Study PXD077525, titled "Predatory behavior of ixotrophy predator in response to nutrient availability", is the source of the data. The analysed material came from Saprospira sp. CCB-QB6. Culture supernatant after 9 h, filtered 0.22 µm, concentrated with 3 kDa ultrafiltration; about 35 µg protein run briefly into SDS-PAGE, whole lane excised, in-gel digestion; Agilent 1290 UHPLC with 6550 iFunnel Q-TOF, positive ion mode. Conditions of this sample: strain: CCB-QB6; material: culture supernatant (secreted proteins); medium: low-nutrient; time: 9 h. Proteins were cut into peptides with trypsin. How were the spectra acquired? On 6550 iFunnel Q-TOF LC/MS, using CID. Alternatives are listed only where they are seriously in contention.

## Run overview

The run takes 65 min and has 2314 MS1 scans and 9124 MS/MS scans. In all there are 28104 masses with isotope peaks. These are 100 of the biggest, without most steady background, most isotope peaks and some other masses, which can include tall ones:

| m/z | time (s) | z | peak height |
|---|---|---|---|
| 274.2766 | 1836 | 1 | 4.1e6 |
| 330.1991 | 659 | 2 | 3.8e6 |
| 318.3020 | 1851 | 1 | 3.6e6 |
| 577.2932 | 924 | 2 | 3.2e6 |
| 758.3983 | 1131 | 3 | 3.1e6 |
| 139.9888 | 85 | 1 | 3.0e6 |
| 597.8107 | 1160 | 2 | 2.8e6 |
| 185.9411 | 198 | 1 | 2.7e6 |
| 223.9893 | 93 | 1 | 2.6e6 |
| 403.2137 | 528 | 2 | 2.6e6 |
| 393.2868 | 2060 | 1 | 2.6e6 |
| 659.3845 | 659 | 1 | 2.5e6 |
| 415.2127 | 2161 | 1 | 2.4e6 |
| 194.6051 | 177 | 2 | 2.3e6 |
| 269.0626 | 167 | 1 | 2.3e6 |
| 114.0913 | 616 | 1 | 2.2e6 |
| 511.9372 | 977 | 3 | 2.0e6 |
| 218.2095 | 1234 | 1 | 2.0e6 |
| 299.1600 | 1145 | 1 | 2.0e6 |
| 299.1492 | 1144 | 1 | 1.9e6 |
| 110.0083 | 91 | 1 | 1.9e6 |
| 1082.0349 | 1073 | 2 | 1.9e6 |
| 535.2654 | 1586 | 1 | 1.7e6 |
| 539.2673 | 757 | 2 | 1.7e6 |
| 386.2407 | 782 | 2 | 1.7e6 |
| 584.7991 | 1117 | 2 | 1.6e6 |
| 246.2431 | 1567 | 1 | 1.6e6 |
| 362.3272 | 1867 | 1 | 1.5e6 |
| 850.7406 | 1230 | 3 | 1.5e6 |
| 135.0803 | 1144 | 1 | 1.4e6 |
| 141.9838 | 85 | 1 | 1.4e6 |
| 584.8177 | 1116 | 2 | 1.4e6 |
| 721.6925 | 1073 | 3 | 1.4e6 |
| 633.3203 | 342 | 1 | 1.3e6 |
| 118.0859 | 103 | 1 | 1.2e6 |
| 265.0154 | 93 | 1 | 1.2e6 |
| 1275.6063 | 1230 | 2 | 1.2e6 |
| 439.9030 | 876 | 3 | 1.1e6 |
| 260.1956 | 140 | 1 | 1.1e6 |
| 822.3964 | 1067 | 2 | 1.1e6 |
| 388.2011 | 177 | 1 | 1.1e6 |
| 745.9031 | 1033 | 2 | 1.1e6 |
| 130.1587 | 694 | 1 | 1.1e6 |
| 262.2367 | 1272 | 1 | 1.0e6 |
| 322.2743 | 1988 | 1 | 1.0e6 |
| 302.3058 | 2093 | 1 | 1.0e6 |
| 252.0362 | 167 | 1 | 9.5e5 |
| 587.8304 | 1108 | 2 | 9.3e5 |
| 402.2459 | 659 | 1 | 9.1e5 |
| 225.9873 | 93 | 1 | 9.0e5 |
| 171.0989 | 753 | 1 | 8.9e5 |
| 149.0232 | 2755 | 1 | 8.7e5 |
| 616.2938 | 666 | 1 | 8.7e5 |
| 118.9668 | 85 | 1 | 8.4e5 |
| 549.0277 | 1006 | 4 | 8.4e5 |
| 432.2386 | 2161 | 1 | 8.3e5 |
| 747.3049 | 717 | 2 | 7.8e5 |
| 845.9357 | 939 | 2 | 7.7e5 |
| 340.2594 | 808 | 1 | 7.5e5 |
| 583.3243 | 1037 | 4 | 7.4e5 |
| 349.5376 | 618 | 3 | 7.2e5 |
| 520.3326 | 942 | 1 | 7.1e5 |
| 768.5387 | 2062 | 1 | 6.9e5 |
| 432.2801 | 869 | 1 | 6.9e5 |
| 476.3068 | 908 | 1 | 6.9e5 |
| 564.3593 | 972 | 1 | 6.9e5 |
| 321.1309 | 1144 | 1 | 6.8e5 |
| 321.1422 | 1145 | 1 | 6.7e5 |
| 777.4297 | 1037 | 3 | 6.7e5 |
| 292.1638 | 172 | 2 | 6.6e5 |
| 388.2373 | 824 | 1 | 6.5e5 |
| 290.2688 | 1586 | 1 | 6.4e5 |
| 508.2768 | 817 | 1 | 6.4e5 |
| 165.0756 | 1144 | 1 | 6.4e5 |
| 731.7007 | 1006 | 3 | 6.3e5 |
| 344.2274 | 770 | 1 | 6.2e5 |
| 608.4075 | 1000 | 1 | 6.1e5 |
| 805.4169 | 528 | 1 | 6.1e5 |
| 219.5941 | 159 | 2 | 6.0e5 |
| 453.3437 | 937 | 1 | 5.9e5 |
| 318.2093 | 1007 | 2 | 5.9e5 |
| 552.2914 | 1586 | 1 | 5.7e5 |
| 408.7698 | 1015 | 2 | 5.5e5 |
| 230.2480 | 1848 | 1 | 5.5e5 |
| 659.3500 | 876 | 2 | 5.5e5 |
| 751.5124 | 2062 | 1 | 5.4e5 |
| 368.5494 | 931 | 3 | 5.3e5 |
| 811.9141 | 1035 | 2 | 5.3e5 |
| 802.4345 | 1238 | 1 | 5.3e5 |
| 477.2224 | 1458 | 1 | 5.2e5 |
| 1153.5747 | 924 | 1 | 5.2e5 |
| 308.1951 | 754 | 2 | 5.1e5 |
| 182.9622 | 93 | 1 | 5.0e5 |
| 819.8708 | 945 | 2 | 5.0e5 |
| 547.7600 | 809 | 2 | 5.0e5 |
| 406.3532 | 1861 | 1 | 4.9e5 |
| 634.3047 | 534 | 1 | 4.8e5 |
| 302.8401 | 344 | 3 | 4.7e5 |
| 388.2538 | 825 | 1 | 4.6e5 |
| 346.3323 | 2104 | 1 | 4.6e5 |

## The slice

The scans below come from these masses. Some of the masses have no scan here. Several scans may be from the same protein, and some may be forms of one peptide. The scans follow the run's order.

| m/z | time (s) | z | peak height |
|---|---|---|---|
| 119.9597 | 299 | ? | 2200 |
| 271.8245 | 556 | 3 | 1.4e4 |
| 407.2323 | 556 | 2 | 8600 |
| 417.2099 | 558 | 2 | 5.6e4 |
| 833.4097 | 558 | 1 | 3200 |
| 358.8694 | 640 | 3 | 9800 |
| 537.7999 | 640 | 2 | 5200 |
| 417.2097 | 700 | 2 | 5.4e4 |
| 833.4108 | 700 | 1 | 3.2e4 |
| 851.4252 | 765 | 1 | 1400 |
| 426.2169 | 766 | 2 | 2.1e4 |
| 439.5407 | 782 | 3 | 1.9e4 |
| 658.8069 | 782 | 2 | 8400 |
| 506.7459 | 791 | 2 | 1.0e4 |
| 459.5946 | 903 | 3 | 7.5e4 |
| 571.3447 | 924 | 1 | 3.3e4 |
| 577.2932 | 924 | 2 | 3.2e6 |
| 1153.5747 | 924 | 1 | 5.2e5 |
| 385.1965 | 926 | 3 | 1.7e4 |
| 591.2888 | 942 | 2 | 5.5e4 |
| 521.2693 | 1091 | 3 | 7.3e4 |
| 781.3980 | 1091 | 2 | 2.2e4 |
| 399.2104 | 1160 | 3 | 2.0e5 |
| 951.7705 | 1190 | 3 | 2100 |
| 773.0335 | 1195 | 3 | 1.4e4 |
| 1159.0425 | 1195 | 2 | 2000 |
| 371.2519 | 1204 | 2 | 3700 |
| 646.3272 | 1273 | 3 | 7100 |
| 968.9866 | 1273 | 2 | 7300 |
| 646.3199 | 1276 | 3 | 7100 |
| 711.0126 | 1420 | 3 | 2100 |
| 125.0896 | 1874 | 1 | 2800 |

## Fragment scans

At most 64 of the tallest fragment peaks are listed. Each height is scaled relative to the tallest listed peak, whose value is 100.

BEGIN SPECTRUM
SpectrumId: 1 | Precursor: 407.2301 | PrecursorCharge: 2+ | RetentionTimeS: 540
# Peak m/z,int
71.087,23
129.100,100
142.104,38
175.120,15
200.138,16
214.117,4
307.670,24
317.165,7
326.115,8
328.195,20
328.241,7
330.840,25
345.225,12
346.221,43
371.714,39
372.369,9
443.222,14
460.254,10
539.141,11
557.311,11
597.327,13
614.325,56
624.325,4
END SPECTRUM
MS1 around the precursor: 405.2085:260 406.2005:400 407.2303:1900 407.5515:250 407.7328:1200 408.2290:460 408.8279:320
Fragment annotation:
y1 175.12
y3 345.23
y4 460.25
y5 557.31
y6 614.33
y6++ 307.67
y7++ 371.71
b2 200.14
y3-NH3 328.20
y4-NH3 443.22
Plausible peptides:
1. AKGPN(deam)GLR	firm

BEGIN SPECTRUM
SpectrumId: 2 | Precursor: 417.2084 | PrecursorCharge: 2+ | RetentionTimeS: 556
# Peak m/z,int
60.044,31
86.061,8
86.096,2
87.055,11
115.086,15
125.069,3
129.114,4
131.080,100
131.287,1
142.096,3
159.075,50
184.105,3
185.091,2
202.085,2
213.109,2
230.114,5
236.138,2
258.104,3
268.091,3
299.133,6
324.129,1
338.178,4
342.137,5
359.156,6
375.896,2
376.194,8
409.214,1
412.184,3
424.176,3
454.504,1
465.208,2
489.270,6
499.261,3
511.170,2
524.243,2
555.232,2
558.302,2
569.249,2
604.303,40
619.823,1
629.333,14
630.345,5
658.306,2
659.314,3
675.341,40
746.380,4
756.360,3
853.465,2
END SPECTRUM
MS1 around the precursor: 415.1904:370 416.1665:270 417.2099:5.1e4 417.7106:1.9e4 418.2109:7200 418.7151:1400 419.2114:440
Fragment annotation:
y3 376.19
y4 489.27
y5 604.30
y6 675.34
y6++ 338.18
y7 746.38
b2 159.08
b3 230.11
y4-H2O++ 236.14
y6-NH3 658.31
b6-NH3 555.23
a1 60.04
a2 131.08
L/I immonium 86.10
N immonium 87.06
R immonium 129.11
Plausible peptides:
1. SAAS(fo)LNSR	good

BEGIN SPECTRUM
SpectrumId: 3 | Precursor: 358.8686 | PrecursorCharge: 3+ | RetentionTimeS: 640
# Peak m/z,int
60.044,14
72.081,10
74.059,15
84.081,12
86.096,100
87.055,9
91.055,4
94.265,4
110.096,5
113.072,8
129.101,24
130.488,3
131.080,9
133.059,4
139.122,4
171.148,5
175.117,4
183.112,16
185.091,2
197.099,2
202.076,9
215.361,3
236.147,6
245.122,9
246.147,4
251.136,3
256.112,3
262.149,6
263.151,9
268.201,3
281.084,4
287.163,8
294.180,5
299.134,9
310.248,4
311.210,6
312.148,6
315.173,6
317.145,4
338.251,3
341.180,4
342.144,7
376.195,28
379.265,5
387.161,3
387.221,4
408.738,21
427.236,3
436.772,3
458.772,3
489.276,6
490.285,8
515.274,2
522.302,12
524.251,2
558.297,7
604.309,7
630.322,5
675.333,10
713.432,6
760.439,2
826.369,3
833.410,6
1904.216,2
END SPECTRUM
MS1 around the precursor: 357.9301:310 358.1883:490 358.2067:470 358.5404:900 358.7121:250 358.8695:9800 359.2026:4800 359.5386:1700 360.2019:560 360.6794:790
Relative to scan 2, this peptide measures about 241.18 Da heavier. Shared peaks include scan 2's y3, y4, y5 and y6.
Fragment annotation:
y1 175.12
y2 262.15
y3 376.20
y4 489.28
y5 604.31
y6 675.33
y8 833.41
b5++ 236.15
y2-NH3 245.12
b3-H2O 311.21
S immonium 60.04
K-NH3 immonium 84.08
L/I immonium 86.10
N immonium 87.06
Plausible peptides:
1. LKSAAS(fo)LNSR	good

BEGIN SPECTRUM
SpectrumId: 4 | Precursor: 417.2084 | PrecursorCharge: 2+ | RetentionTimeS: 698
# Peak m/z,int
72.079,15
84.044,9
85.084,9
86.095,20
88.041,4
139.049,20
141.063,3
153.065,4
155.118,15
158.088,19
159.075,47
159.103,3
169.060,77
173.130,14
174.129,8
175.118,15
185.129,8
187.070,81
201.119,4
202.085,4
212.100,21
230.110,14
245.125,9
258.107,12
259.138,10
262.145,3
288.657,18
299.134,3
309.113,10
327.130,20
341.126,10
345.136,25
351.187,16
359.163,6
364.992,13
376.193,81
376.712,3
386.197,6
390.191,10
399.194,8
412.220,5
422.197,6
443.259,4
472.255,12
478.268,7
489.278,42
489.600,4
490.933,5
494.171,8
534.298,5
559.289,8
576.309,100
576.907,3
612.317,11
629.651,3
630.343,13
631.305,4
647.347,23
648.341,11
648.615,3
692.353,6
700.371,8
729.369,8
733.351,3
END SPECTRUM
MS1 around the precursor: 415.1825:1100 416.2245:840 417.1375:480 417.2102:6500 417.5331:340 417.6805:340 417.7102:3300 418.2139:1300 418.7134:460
Compared with scan 3, the neutral mass is about 241.18 Da lighter. The peaks in common include that scan's y1, y3 and y4.
Fragment annotation:
y1 175.12
y3 376.19
y4 489.28
y5 576.31
y5++ 288.66
y6 647.35
b2 187.07
b3 258.11
b4 345.14
y2-NH3 245.13
y3-NH3 359.16
y4-NH3 472.26
y5-NH3 559.29
y7-H2O 700.37
y7-NH3++ 351.19
b2-H2O 169.06
b4-H2O 327.13
a1 88.04
a2 159.08
a3 230.11
L/I immonium 86.10
Plausible peptides:
1. (fo)-SAASLNSR	good

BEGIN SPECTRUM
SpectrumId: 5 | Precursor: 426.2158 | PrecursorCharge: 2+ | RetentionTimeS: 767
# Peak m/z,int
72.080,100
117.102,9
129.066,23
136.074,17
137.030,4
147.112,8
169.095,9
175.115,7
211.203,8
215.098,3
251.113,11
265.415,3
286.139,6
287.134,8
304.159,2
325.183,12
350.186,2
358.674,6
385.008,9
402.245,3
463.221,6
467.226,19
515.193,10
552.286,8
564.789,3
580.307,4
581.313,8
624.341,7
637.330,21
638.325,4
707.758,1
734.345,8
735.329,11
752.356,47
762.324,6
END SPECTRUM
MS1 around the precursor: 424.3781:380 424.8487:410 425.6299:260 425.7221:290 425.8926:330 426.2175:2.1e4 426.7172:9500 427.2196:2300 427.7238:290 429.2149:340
Fragment annotation:
y2 304.16
y3 467.23
y5 637.33
y6 752.36
b2 215.10
b3 286.14
y2-NH3 287.13
y6-H2O 734.35
y6-NH3 735.33
V immonium 72.08
Y immonium 136.07
Plausible peptides:
1. VN(deam)AVYER	firm

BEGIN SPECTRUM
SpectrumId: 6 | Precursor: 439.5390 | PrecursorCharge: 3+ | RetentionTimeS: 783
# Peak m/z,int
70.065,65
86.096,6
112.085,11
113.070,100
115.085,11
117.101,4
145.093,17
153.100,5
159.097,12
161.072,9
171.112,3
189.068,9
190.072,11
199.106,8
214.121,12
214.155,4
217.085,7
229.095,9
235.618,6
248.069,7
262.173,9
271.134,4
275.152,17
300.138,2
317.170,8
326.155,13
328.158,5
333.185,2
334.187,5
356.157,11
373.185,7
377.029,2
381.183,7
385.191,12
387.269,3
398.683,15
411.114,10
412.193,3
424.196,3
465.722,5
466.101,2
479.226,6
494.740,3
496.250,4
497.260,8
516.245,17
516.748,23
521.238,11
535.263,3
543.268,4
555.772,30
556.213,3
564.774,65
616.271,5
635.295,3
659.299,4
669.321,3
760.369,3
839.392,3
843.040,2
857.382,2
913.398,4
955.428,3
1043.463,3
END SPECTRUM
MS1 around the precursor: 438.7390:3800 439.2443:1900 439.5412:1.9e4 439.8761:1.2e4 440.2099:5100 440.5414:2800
Fragment annotation:
y3 333.19
y4 496.25
y7++ 465.72
y8++ 516.25
y9++ 564.77
b2 189.07
y4-NH3 479.23
a2 161.07
P immonium 70.07
R-NH3 immonium 112.09
Plausible peptides:
1. GMPTN(deam)RYYASR	firm

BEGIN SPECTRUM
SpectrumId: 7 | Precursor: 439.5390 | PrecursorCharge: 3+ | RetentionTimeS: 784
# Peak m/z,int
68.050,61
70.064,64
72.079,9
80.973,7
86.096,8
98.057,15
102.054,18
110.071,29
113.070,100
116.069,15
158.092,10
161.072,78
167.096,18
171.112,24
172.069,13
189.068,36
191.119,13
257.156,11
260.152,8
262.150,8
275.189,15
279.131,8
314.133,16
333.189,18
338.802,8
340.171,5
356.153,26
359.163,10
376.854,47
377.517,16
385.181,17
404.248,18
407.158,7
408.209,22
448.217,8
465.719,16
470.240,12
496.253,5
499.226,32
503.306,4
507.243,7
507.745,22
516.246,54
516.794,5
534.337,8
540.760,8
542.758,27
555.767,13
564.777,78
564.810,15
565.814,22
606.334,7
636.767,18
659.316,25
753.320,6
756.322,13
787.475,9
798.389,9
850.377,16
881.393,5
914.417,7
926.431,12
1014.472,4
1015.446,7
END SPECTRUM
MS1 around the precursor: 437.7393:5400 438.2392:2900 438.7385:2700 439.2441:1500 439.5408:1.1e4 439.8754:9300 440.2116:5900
The same precursor as scan 6 and at about the same time. Shared peaks include that scan's b2, y3, y4, y7++, y8++ and y9++.
Fragment annotation:
y2 262.15
y3 333.19
y3++ 167.10
y4 496.25
y5 659.32
y6++ 408.21
y7++ 465.72
y8++ 516.25
y9++ 564.78
b2 189.07
y1-NH3 158.09
y6-NH3 798.39
y8-NH3 1014.47
y8-H2O++ 507.24
y8-NH3++ 507.75
y9-H2O++ 555.77
a2 161.07
int(PTN(deam)) 314.13
P immonium 70.06
Plausible peptides:
1. GMPTN(deam)RYYASR	firm

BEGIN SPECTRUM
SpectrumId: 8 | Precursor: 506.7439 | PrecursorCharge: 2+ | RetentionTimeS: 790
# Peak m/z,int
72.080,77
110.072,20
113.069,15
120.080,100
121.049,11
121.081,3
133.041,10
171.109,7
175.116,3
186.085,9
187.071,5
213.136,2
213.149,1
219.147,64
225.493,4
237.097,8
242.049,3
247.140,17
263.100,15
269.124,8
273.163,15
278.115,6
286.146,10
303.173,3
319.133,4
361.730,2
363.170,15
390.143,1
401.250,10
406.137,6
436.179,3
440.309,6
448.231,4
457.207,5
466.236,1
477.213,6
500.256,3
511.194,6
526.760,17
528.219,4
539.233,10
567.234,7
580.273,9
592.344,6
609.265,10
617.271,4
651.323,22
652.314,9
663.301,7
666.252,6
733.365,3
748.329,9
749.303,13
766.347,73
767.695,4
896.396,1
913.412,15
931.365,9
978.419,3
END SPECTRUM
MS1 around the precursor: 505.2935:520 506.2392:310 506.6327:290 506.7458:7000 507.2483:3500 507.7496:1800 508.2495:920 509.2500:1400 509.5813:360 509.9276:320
Fragment annotation:
y1 175.12
y2 303.17
y3 466.24
y4 580.27
y5 651.32
y6 766.35
y7 913.41
y7++ 457.21
b2 247.14
y2-NH3 286.15
y6-H2O 748.33
y6-NH3 749.30
y7-NH3 896.40
a2 219.15
int(AN) 186.09
int(DA) 187.07
int(FD) 263.10
V immonium 72.08
F immonium 120.08
Plausible peptides:
1. VFDANYQR	firm

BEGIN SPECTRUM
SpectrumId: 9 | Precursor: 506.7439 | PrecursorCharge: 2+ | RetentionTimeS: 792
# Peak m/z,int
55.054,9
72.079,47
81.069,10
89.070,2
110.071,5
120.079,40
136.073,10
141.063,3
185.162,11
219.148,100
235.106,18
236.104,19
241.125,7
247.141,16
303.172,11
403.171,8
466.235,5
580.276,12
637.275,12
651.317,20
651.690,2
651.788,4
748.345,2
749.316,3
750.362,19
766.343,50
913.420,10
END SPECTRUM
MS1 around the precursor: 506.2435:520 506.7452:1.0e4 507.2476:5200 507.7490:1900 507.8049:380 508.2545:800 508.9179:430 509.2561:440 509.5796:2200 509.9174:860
The same precursor as scan 8 and at about the same time. Recurring here: scan 8's b2, y2, y3, y4, y5, y6 and y7.
Fragment annotation:
y2 303.17
y3 466.24
y4 580.28
y5 651.32
y6 766.34
y7 913.42
b2 247.14
y6-H2O 748.35
y6-NH3 749.32
a2 219.15
V immonium 72.08
F immonium 120.08
Y immonium 136.07
Plausible peptides:
1. VFDANYQR	firm

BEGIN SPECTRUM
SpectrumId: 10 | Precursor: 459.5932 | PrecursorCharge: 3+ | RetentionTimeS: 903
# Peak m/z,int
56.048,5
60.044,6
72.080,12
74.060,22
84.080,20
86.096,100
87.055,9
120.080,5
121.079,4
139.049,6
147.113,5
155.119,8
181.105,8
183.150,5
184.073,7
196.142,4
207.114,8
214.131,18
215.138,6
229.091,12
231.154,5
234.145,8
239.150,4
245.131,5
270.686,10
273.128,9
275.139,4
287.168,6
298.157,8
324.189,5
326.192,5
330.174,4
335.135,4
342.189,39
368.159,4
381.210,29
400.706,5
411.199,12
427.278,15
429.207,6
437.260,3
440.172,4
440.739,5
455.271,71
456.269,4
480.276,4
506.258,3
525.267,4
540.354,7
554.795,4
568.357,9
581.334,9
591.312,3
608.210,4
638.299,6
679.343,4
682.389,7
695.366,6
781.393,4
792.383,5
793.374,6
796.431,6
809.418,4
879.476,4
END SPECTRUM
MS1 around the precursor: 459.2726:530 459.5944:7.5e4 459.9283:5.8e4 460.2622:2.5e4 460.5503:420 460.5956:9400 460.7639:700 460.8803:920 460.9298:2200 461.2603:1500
Fragment annotation:
y1 147.11
y1++ 74.06
y2 234.15
y5 525.27
y7 695.37
b3++ 207.11
b5 682.39
b8++ 455.27
S immonium 60.04
V immonium 72.08
K-NH3 immonium 84.08
L/I immonium 86.10
Plausible peptides:
1. (fo)-RDIIRAVGAYSK	fair

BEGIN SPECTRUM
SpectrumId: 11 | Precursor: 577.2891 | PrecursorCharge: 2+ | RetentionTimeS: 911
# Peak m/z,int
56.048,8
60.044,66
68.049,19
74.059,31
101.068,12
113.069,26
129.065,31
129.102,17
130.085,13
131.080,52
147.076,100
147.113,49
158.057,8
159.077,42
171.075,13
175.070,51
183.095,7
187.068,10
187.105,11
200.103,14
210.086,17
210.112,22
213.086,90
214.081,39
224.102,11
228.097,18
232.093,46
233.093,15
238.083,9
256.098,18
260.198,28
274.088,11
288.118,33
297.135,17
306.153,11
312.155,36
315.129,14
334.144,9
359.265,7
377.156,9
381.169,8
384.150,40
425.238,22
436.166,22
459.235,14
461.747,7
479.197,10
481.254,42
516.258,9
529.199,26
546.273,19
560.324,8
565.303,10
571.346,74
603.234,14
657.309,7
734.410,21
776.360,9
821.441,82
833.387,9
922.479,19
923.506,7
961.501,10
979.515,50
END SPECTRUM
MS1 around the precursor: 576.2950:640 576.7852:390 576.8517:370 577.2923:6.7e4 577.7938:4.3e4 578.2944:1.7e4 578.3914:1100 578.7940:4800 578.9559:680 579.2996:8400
Fragment annotation:
y1 147.11
y2 260.20
y3 359.27
y5 571.35
y6 734.41
y7 821.44
y8 922.48
y8++ 461.75
y9 979.52
b2 175.07
b3 232.09
y1-H2O 129.10
y1-NH3 130.09
y9-H2O 961.50
y9-H2O++ 481.25
b3-H2O 214.08
b4-H2O 315.13
a1 60.04
a2 147.08
int(GT-CO) 131.08
int(GT) 159.08
int(PD) 213.09
int(PDV) 312.16
int(PDVL) 425.24
T immonium 74.06
Plausible peptides:
1. SSGTSYPDVLK	firm

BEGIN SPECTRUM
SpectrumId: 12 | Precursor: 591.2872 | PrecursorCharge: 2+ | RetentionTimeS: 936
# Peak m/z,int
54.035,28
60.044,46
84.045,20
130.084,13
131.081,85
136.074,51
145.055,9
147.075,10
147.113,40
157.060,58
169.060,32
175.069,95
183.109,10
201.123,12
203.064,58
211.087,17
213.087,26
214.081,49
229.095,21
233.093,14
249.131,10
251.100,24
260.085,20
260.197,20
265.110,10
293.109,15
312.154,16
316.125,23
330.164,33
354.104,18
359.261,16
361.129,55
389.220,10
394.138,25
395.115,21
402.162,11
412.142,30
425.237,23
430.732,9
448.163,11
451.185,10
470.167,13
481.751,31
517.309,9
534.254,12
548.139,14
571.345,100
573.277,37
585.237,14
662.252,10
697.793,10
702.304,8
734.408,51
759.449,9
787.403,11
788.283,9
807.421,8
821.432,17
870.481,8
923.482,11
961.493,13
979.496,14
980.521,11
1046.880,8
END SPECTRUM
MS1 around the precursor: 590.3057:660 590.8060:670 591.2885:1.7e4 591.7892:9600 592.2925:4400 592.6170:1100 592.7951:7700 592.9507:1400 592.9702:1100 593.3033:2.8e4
Fragment annotation:
y1 147.11
y2 260.20
y3 359.26
y5 571.35
y6 734.41
y7 821.43
y9 979.50
b2 203.06
b3 260.09
b4 361.13
b5 448.16
y1-NH3 130.08
y9-H2O 961.49
y9-NH3++ 481.75
a1 60.04
a2 175.07
int(SY) 251.10
int(PDV) 312.15
int(PDVL) 425.24
Y immonium 136.07
Plausible peptides:
1. SS(fo)GTSYPDVLK	speculative
2. (fo)-SSGTSYPDVLK	speculative
3. S(fo)SGTSYPDVLK	speculative

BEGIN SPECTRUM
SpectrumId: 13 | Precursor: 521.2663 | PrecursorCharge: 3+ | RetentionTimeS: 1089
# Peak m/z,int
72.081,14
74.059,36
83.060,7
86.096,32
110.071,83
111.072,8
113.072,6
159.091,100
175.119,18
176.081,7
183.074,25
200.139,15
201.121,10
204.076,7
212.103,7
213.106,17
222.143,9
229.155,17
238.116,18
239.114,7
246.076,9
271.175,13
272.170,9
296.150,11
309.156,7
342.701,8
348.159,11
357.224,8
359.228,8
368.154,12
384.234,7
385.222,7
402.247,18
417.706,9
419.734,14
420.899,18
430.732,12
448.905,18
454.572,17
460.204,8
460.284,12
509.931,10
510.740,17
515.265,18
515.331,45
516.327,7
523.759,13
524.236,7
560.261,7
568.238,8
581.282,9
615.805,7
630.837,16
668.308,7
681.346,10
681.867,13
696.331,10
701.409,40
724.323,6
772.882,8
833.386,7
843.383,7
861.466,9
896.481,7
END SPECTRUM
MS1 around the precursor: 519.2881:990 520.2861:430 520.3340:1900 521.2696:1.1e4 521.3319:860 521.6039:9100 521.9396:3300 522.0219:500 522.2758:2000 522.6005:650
Fragment annotation:
y1 175.12
y3 402.25
y4 515.33
y5 701.41
y6++ 419.73
y10++ 630.84
y11++ 681.35
y11+++ 454.57
b5 568.24
b7 724.32
b9++ 524.24
y2-NH3 271.18
y3-H2O 384.23
y3-NH3 385.22
y5-NH3++ 342.70
b2-H2O 183.07
b8-H2O 843.38
a7 696.33
precursor-H2O+++ 515.27
int(TH) 239.11
int(THE) 368.15
V immonium 72.08
T immonium 74.06
L/I immonium 86.10
H immonium 110.07
W immonium 159.09
Plausible peptides:
1. (fo)-TATHEVGHWLNLR	tentative
2. T(fo)ATHEVGHWLNLR	speculative
3. TAT(fo)HEVGHWLNLR	speculative

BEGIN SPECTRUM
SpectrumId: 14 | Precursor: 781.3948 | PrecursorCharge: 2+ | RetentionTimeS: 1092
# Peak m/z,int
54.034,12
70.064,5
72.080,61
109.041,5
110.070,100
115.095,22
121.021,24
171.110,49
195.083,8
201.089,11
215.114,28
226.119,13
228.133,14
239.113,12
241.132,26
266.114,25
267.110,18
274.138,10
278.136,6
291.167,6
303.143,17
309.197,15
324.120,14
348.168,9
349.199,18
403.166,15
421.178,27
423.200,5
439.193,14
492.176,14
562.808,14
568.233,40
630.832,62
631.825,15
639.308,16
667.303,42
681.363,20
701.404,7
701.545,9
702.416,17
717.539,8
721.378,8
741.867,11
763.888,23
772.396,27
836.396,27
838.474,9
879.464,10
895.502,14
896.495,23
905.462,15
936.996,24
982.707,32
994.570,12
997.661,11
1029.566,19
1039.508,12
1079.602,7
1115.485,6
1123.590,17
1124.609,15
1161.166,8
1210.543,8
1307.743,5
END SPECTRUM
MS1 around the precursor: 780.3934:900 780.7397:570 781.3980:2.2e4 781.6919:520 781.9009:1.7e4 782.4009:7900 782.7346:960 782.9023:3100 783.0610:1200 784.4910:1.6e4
Fragment annotation:
y5 701.40
y6 838.47
y7 895.50
y8 994.57
y9 1123.59
y10++ 630.83
y11++ 681.36
b2 201.09
b4 439.19
b5 568.23
b6 667.30
b4-H2O 421.18
a3 274.14
a6 639.31
precursor-H2O++ 772.40
int(HEVG) 423.20
V immonium 72.08
H immonium 110.07
Plausible peptides:
1. T(fo)ATHEVGHWLNLR	tentative
2. (fo)-TATHEVGHWLNLR	speculative

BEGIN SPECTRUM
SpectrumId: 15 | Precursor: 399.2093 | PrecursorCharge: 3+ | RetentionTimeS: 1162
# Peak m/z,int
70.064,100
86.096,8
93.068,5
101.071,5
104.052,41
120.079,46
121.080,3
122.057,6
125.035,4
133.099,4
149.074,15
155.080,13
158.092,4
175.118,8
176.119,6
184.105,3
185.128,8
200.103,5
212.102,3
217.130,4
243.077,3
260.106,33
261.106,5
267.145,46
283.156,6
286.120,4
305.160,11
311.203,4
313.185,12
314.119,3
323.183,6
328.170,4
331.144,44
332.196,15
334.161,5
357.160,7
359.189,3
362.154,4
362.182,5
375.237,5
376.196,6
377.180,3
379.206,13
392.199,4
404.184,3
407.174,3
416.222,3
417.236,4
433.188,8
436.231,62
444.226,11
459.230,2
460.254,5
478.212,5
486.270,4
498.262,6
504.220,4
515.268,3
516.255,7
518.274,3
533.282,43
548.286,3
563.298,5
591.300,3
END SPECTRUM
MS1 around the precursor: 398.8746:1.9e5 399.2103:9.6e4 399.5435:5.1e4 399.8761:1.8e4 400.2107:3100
Fragment annotation:
y1 175.12
y3 379.21
y4 436.23
y5 533.28
y5++ 267.15
y7++ 376.20
b2 260.11
b3 331.14
b4 444.23
b5 591.30
y1-NH3 158.09
y2-NH3 305.16
y3-NH3 362.18
y5-NH3 516.26
b2-NH3 243.08
b3-NH3 314.12
a5 563.30
int(PG) 155.08
int(AL) 185.13
int(QA) 200.10
int(PGG) 212.10
int(QAL) 313.19
int(ALF) 332.20
int(QALF) 460.25
P immonium 70.06
L/I immonium 86.10
Q immonium 101.07
M immonium 104.05
F immonium 120.08
Plausible peptides:
1. MQALFAPGGFR as its M+1 isotope	firm

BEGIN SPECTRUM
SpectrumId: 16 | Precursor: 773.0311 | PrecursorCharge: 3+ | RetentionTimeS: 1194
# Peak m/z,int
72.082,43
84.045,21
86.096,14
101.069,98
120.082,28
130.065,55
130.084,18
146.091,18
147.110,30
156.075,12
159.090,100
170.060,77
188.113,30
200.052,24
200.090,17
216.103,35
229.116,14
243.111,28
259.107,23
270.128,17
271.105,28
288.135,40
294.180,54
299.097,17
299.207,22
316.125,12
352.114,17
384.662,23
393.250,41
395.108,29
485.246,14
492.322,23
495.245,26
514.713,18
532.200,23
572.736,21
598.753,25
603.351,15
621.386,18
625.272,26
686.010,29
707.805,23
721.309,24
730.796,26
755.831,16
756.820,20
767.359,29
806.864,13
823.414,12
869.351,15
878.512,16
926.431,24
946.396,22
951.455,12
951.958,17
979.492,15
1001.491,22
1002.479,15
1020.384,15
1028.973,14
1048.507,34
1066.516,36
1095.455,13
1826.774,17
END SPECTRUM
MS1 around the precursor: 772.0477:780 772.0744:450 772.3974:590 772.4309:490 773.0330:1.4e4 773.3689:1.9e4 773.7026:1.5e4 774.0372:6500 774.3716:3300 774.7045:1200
Fragment annotation:
y2 294.18
y3 393.25
y4 492.32
y16++ 1001.49
b2 316.13
y1-NH3 130.08
y5-NH3 603.35
b2-NH3 299.10
a2 288.14
precursor-NH3+++ 767.36
V immonium 72.08
Q-NH3 immonium 84.05
L/I immonium 86.10
F immonium 120.08
W immonium 159.09
Plausible peptides:
1. WQ(deam)TNC(cam)DHIQQQAWQVVFK	tentative

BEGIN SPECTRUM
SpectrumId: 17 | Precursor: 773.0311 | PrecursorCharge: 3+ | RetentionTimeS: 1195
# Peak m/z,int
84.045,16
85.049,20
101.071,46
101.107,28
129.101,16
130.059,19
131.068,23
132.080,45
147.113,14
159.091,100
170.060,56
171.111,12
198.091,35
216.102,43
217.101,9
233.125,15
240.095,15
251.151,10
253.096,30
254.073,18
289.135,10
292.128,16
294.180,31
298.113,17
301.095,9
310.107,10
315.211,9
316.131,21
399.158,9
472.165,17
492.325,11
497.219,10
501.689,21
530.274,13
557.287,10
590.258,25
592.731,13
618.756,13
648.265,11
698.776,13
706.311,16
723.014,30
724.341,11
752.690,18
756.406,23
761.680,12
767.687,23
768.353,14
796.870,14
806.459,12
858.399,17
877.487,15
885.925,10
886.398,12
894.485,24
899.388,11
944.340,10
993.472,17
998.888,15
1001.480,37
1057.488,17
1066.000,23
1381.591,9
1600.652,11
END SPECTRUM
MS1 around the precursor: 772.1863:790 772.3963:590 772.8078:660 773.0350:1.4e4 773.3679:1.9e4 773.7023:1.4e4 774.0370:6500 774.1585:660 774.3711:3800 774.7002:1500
Fragment annotation:
y1 147.11
y2 294.18
y4 492.33
y6 806.46
y7 877.49
y12++ 756.41
y16++ 1001.48
y17++ 1066.00
b2 316.13
b7++ 472.17
y1-H2O 129.10
y17-NH3++ 1057.49
b2-H2O 298.11
b3-H2O 399.16
b10-NH3++ 648.27
Q-NH3 immonium 84.05
Q immonium 101.07
K immonium 101.11
W immonium 159.09
Plausible peptides:
1. WQ(deam)TNC(cam)DHIQQQAWQVVFK	firm

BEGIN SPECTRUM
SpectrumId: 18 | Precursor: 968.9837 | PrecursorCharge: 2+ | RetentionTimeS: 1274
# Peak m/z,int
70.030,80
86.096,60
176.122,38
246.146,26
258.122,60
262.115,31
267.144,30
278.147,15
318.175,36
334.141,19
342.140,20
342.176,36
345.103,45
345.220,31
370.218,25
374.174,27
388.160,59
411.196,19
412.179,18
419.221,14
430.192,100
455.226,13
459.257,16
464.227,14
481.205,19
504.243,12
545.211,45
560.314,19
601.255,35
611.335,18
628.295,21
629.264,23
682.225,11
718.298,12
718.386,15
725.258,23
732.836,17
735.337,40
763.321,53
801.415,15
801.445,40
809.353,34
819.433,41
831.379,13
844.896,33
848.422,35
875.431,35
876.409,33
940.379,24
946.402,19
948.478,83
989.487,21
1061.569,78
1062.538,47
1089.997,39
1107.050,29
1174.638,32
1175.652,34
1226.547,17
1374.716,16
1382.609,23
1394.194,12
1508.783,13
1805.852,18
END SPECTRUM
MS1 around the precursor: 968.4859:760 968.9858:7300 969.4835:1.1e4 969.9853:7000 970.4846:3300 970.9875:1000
Fragment annotation:
y3 345.22
y5 560.31
y7 718.39
y8 819.43
y9 948.48
y10 1061.57
y11 1174.64
b5 430.19
b6 545.21
b8 763.32
b9 876.41
b10 989.49
y8-H2O 801.42
y13-H2O 1374.72
b5-H2O 412.18
int(DFA) 334.14
L/I immonium 86.10
y11 iso1 1175.65
Plausible peptides:
1. SGN(deam)GLDFALIETASTNGIR	good

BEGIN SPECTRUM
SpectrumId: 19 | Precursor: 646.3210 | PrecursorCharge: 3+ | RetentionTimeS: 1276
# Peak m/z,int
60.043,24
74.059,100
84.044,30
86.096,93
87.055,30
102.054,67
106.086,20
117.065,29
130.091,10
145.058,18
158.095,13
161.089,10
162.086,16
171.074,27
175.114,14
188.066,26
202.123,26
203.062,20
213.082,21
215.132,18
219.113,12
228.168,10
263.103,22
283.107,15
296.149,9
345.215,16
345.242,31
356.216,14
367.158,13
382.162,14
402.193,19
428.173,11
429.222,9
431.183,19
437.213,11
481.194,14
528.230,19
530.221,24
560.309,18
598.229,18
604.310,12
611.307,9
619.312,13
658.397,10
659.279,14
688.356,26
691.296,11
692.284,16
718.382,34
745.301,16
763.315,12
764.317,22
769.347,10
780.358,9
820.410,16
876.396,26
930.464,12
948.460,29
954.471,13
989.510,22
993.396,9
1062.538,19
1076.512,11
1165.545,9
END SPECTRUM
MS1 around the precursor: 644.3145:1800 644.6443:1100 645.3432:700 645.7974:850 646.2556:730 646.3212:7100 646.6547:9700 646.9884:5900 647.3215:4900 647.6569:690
The same neutral mass as scan 18, in a different charge state and at about the same time. Shared peaks include scan 18's b8, b9, y3, y5, y7 and y9.
Fragment annotation:
y1 175.11
y3 345.22
y5 560.31
y7 718.38
y9 948.46
b2 145.06
b7 692.28
b8 763.32
b9 876.40
y1-NH3 158.10
y9-H2O 930.46
y13-NH3++ 688.36
b8-H2O 745.30
a1 60.04
a2 117.07
int(LIE) 356.22
T immonium 74.06
E-H2O immonium 84.04
L/I immonium 86.10
N immonium 87.06
E immonium 102.05
Plausible peptides:
1. SGN(deam)GLDFALIETASTNGIR	fair

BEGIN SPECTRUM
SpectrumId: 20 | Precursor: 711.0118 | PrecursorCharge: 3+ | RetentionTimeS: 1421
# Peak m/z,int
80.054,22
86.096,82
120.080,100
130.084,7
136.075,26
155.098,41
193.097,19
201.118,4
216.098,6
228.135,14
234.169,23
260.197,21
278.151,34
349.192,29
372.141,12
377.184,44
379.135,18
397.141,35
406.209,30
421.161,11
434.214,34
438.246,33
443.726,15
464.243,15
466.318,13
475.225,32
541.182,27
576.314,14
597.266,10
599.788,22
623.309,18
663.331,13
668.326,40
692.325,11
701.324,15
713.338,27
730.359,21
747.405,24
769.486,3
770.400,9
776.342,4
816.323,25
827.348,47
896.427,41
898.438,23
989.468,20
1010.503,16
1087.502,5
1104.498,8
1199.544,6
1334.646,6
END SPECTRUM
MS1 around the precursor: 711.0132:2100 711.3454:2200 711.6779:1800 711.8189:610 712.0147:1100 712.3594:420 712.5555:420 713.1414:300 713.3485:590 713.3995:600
Fragment annotation:
y2 278.15
y3 349.19
y4 406.21
y9 989.47
y10 1104.50
b4 397.14
b6 623.31
y1-NH3 130.08
y5-H2O 475.23
b4-H2O 379.14
b9-H2O 896.43
int(SGA) 216.10
L/I immonium 86.10
F immonium 120.08
Y immonium 136.08
Plausible peptides:
1. N(deam)GHSLLGSFIDGYYLSGAMK	fair

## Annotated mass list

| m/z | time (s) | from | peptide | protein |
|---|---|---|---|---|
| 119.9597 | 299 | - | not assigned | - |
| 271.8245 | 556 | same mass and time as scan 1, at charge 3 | AKGPN(deam)GLR | PDK repeat-containing protein (J1I2N2) |
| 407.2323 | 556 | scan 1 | AKGPN(deam)GLR | PDK repeat-containing protein (J1I2N2) |
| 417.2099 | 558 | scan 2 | SAAS(fo)LNSR | PRSS1 of Bos taurus, a contaminant |
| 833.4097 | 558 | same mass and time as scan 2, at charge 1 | SAAS(fo)LNSR | PRSS1 of Bos taurus, a contaminant |
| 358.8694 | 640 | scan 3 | LKSAAS(fo)LNSR | PRSS1 of Bos taurus, a contaminant |
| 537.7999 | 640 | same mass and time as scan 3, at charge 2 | LKSAAS(fo)LNSR | PRSS1 of Bos taurus, a contaminant |
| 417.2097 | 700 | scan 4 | (fo)-SAASLNSR | PRSS1 of Bos taurus, a contaminant |
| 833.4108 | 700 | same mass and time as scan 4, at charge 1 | (fo)-SAASLNSR | PRSS1 of Bos taurus, a contaminant |
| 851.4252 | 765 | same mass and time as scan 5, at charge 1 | VN(deam)AVYER | Regulatory P domain of subtilisin-like proprotein convertase (J0P663) |
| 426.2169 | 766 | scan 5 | VN(deam)AVYER | Regulatory P domain of subtilisin-like proprotein convertase (J0P663) |
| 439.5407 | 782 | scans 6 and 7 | GMPTN(deam)RYYASR | Peptidase S8 and S53 subtilisin kexin sedolisin (H6L0U3) |
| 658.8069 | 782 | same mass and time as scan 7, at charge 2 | GMPTN(deam)RYYASR | Peptidase S8 and S53 subtilisin kexin sedolisin (H6L0U3) |
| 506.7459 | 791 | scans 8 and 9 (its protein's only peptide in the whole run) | VFDANYQR | Secretion system C-terminal sorting domain-containing protein (J0P3V1) (rests on one peptide) |
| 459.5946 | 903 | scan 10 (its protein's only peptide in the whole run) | (fo)-RDIIRAVGAYSK (uncertain) | Protease 1 (P15636) of Achromobacter lyticus, a contaminant, if the peptide is right (rests on one peptide) |
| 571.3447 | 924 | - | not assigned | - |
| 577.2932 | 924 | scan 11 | SSGTSYPDVLK | PRSS1 of Bos taurus, a contaminant |
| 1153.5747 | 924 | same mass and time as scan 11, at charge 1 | SSGTSYPDVLK | PRSS1 of Bos taurus, a contaminant |
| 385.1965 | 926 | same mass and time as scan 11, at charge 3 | SSGTSYPDVLK | PRSS1 of Bos taurus, a contaminant |
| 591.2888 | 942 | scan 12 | SS(fo)GTSYPDVLK (site uncertain) | PRSS1 of Bos taurus, a contaminant |
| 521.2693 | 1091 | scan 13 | (fo)-TATHEVGHWLNLR (site uncertain) | MAM domain-containing protein (H6L1Y3) |
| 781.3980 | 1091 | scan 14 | T(fo)ATHEVGHWLNLR (site uncertain) | MAM domain-containing protein (H6L1Y3) |
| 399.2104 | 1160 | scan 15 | MQALFAPGGFR as its M+1 isotope | MAM domain-containing protein (H6L1Y3) |
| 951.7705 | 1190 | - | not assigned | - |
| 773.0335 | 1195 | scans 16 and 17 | WQ(deam)TNC(cam)DHIQQQAWQVVFK | Gliding motility-associated C-terminal domain-containing protein (H6L6W0) |
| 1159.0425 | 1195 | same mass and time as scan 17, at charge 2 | WQ(deam)TNC(cam)DHIQQQAWQVVFK | Gliding motility-associated C-terminal domain-containing protein (H6L6W0) |
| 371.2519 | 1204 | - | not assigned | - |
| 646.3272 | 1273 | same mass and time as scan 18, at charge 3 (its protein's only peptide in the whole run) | SGN(deam)GLDFALIETASTNGIR | Endonuclease i (H6LA95) (rests on one peptide) |
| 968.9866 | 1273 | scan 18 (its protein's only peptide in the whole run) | SGN(deam)GLDFALIETASTNGIR | Endonuclease i (H6LA95) (rests on one peptide) |
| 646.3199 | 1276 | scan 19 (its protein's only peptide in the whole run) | SGN(deam)GLDFALIETASTNGIR (uncertain) | Endonuclease i (H6LA95), if the peptide is right (rests on one peptide) |
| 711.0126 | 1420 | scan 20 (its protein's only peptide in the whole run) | N(deam)GHSLLGSFIDGYYLSGAMK (uncertain) | Glycine rich protein (J0P869), if the peptide is right (rests on one peptide) |
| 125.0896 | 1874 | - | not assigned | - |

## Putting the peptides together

- Scans 2, 3, 4, 11 and 12: 3 peptides of Serine protease 1 (PRSS1, P00760, Bos taurus), a common contaminant. These scans cover residues 113-122 and 149-159 of its 246 residues.
- Scans 13, 14 and 15: 2 peptides of MAM domain-containing protein (SGRA_0782, H6L1Y3, Saprospira grandis). These scans cover residues 229-241 and 304-314 of its 876 residues.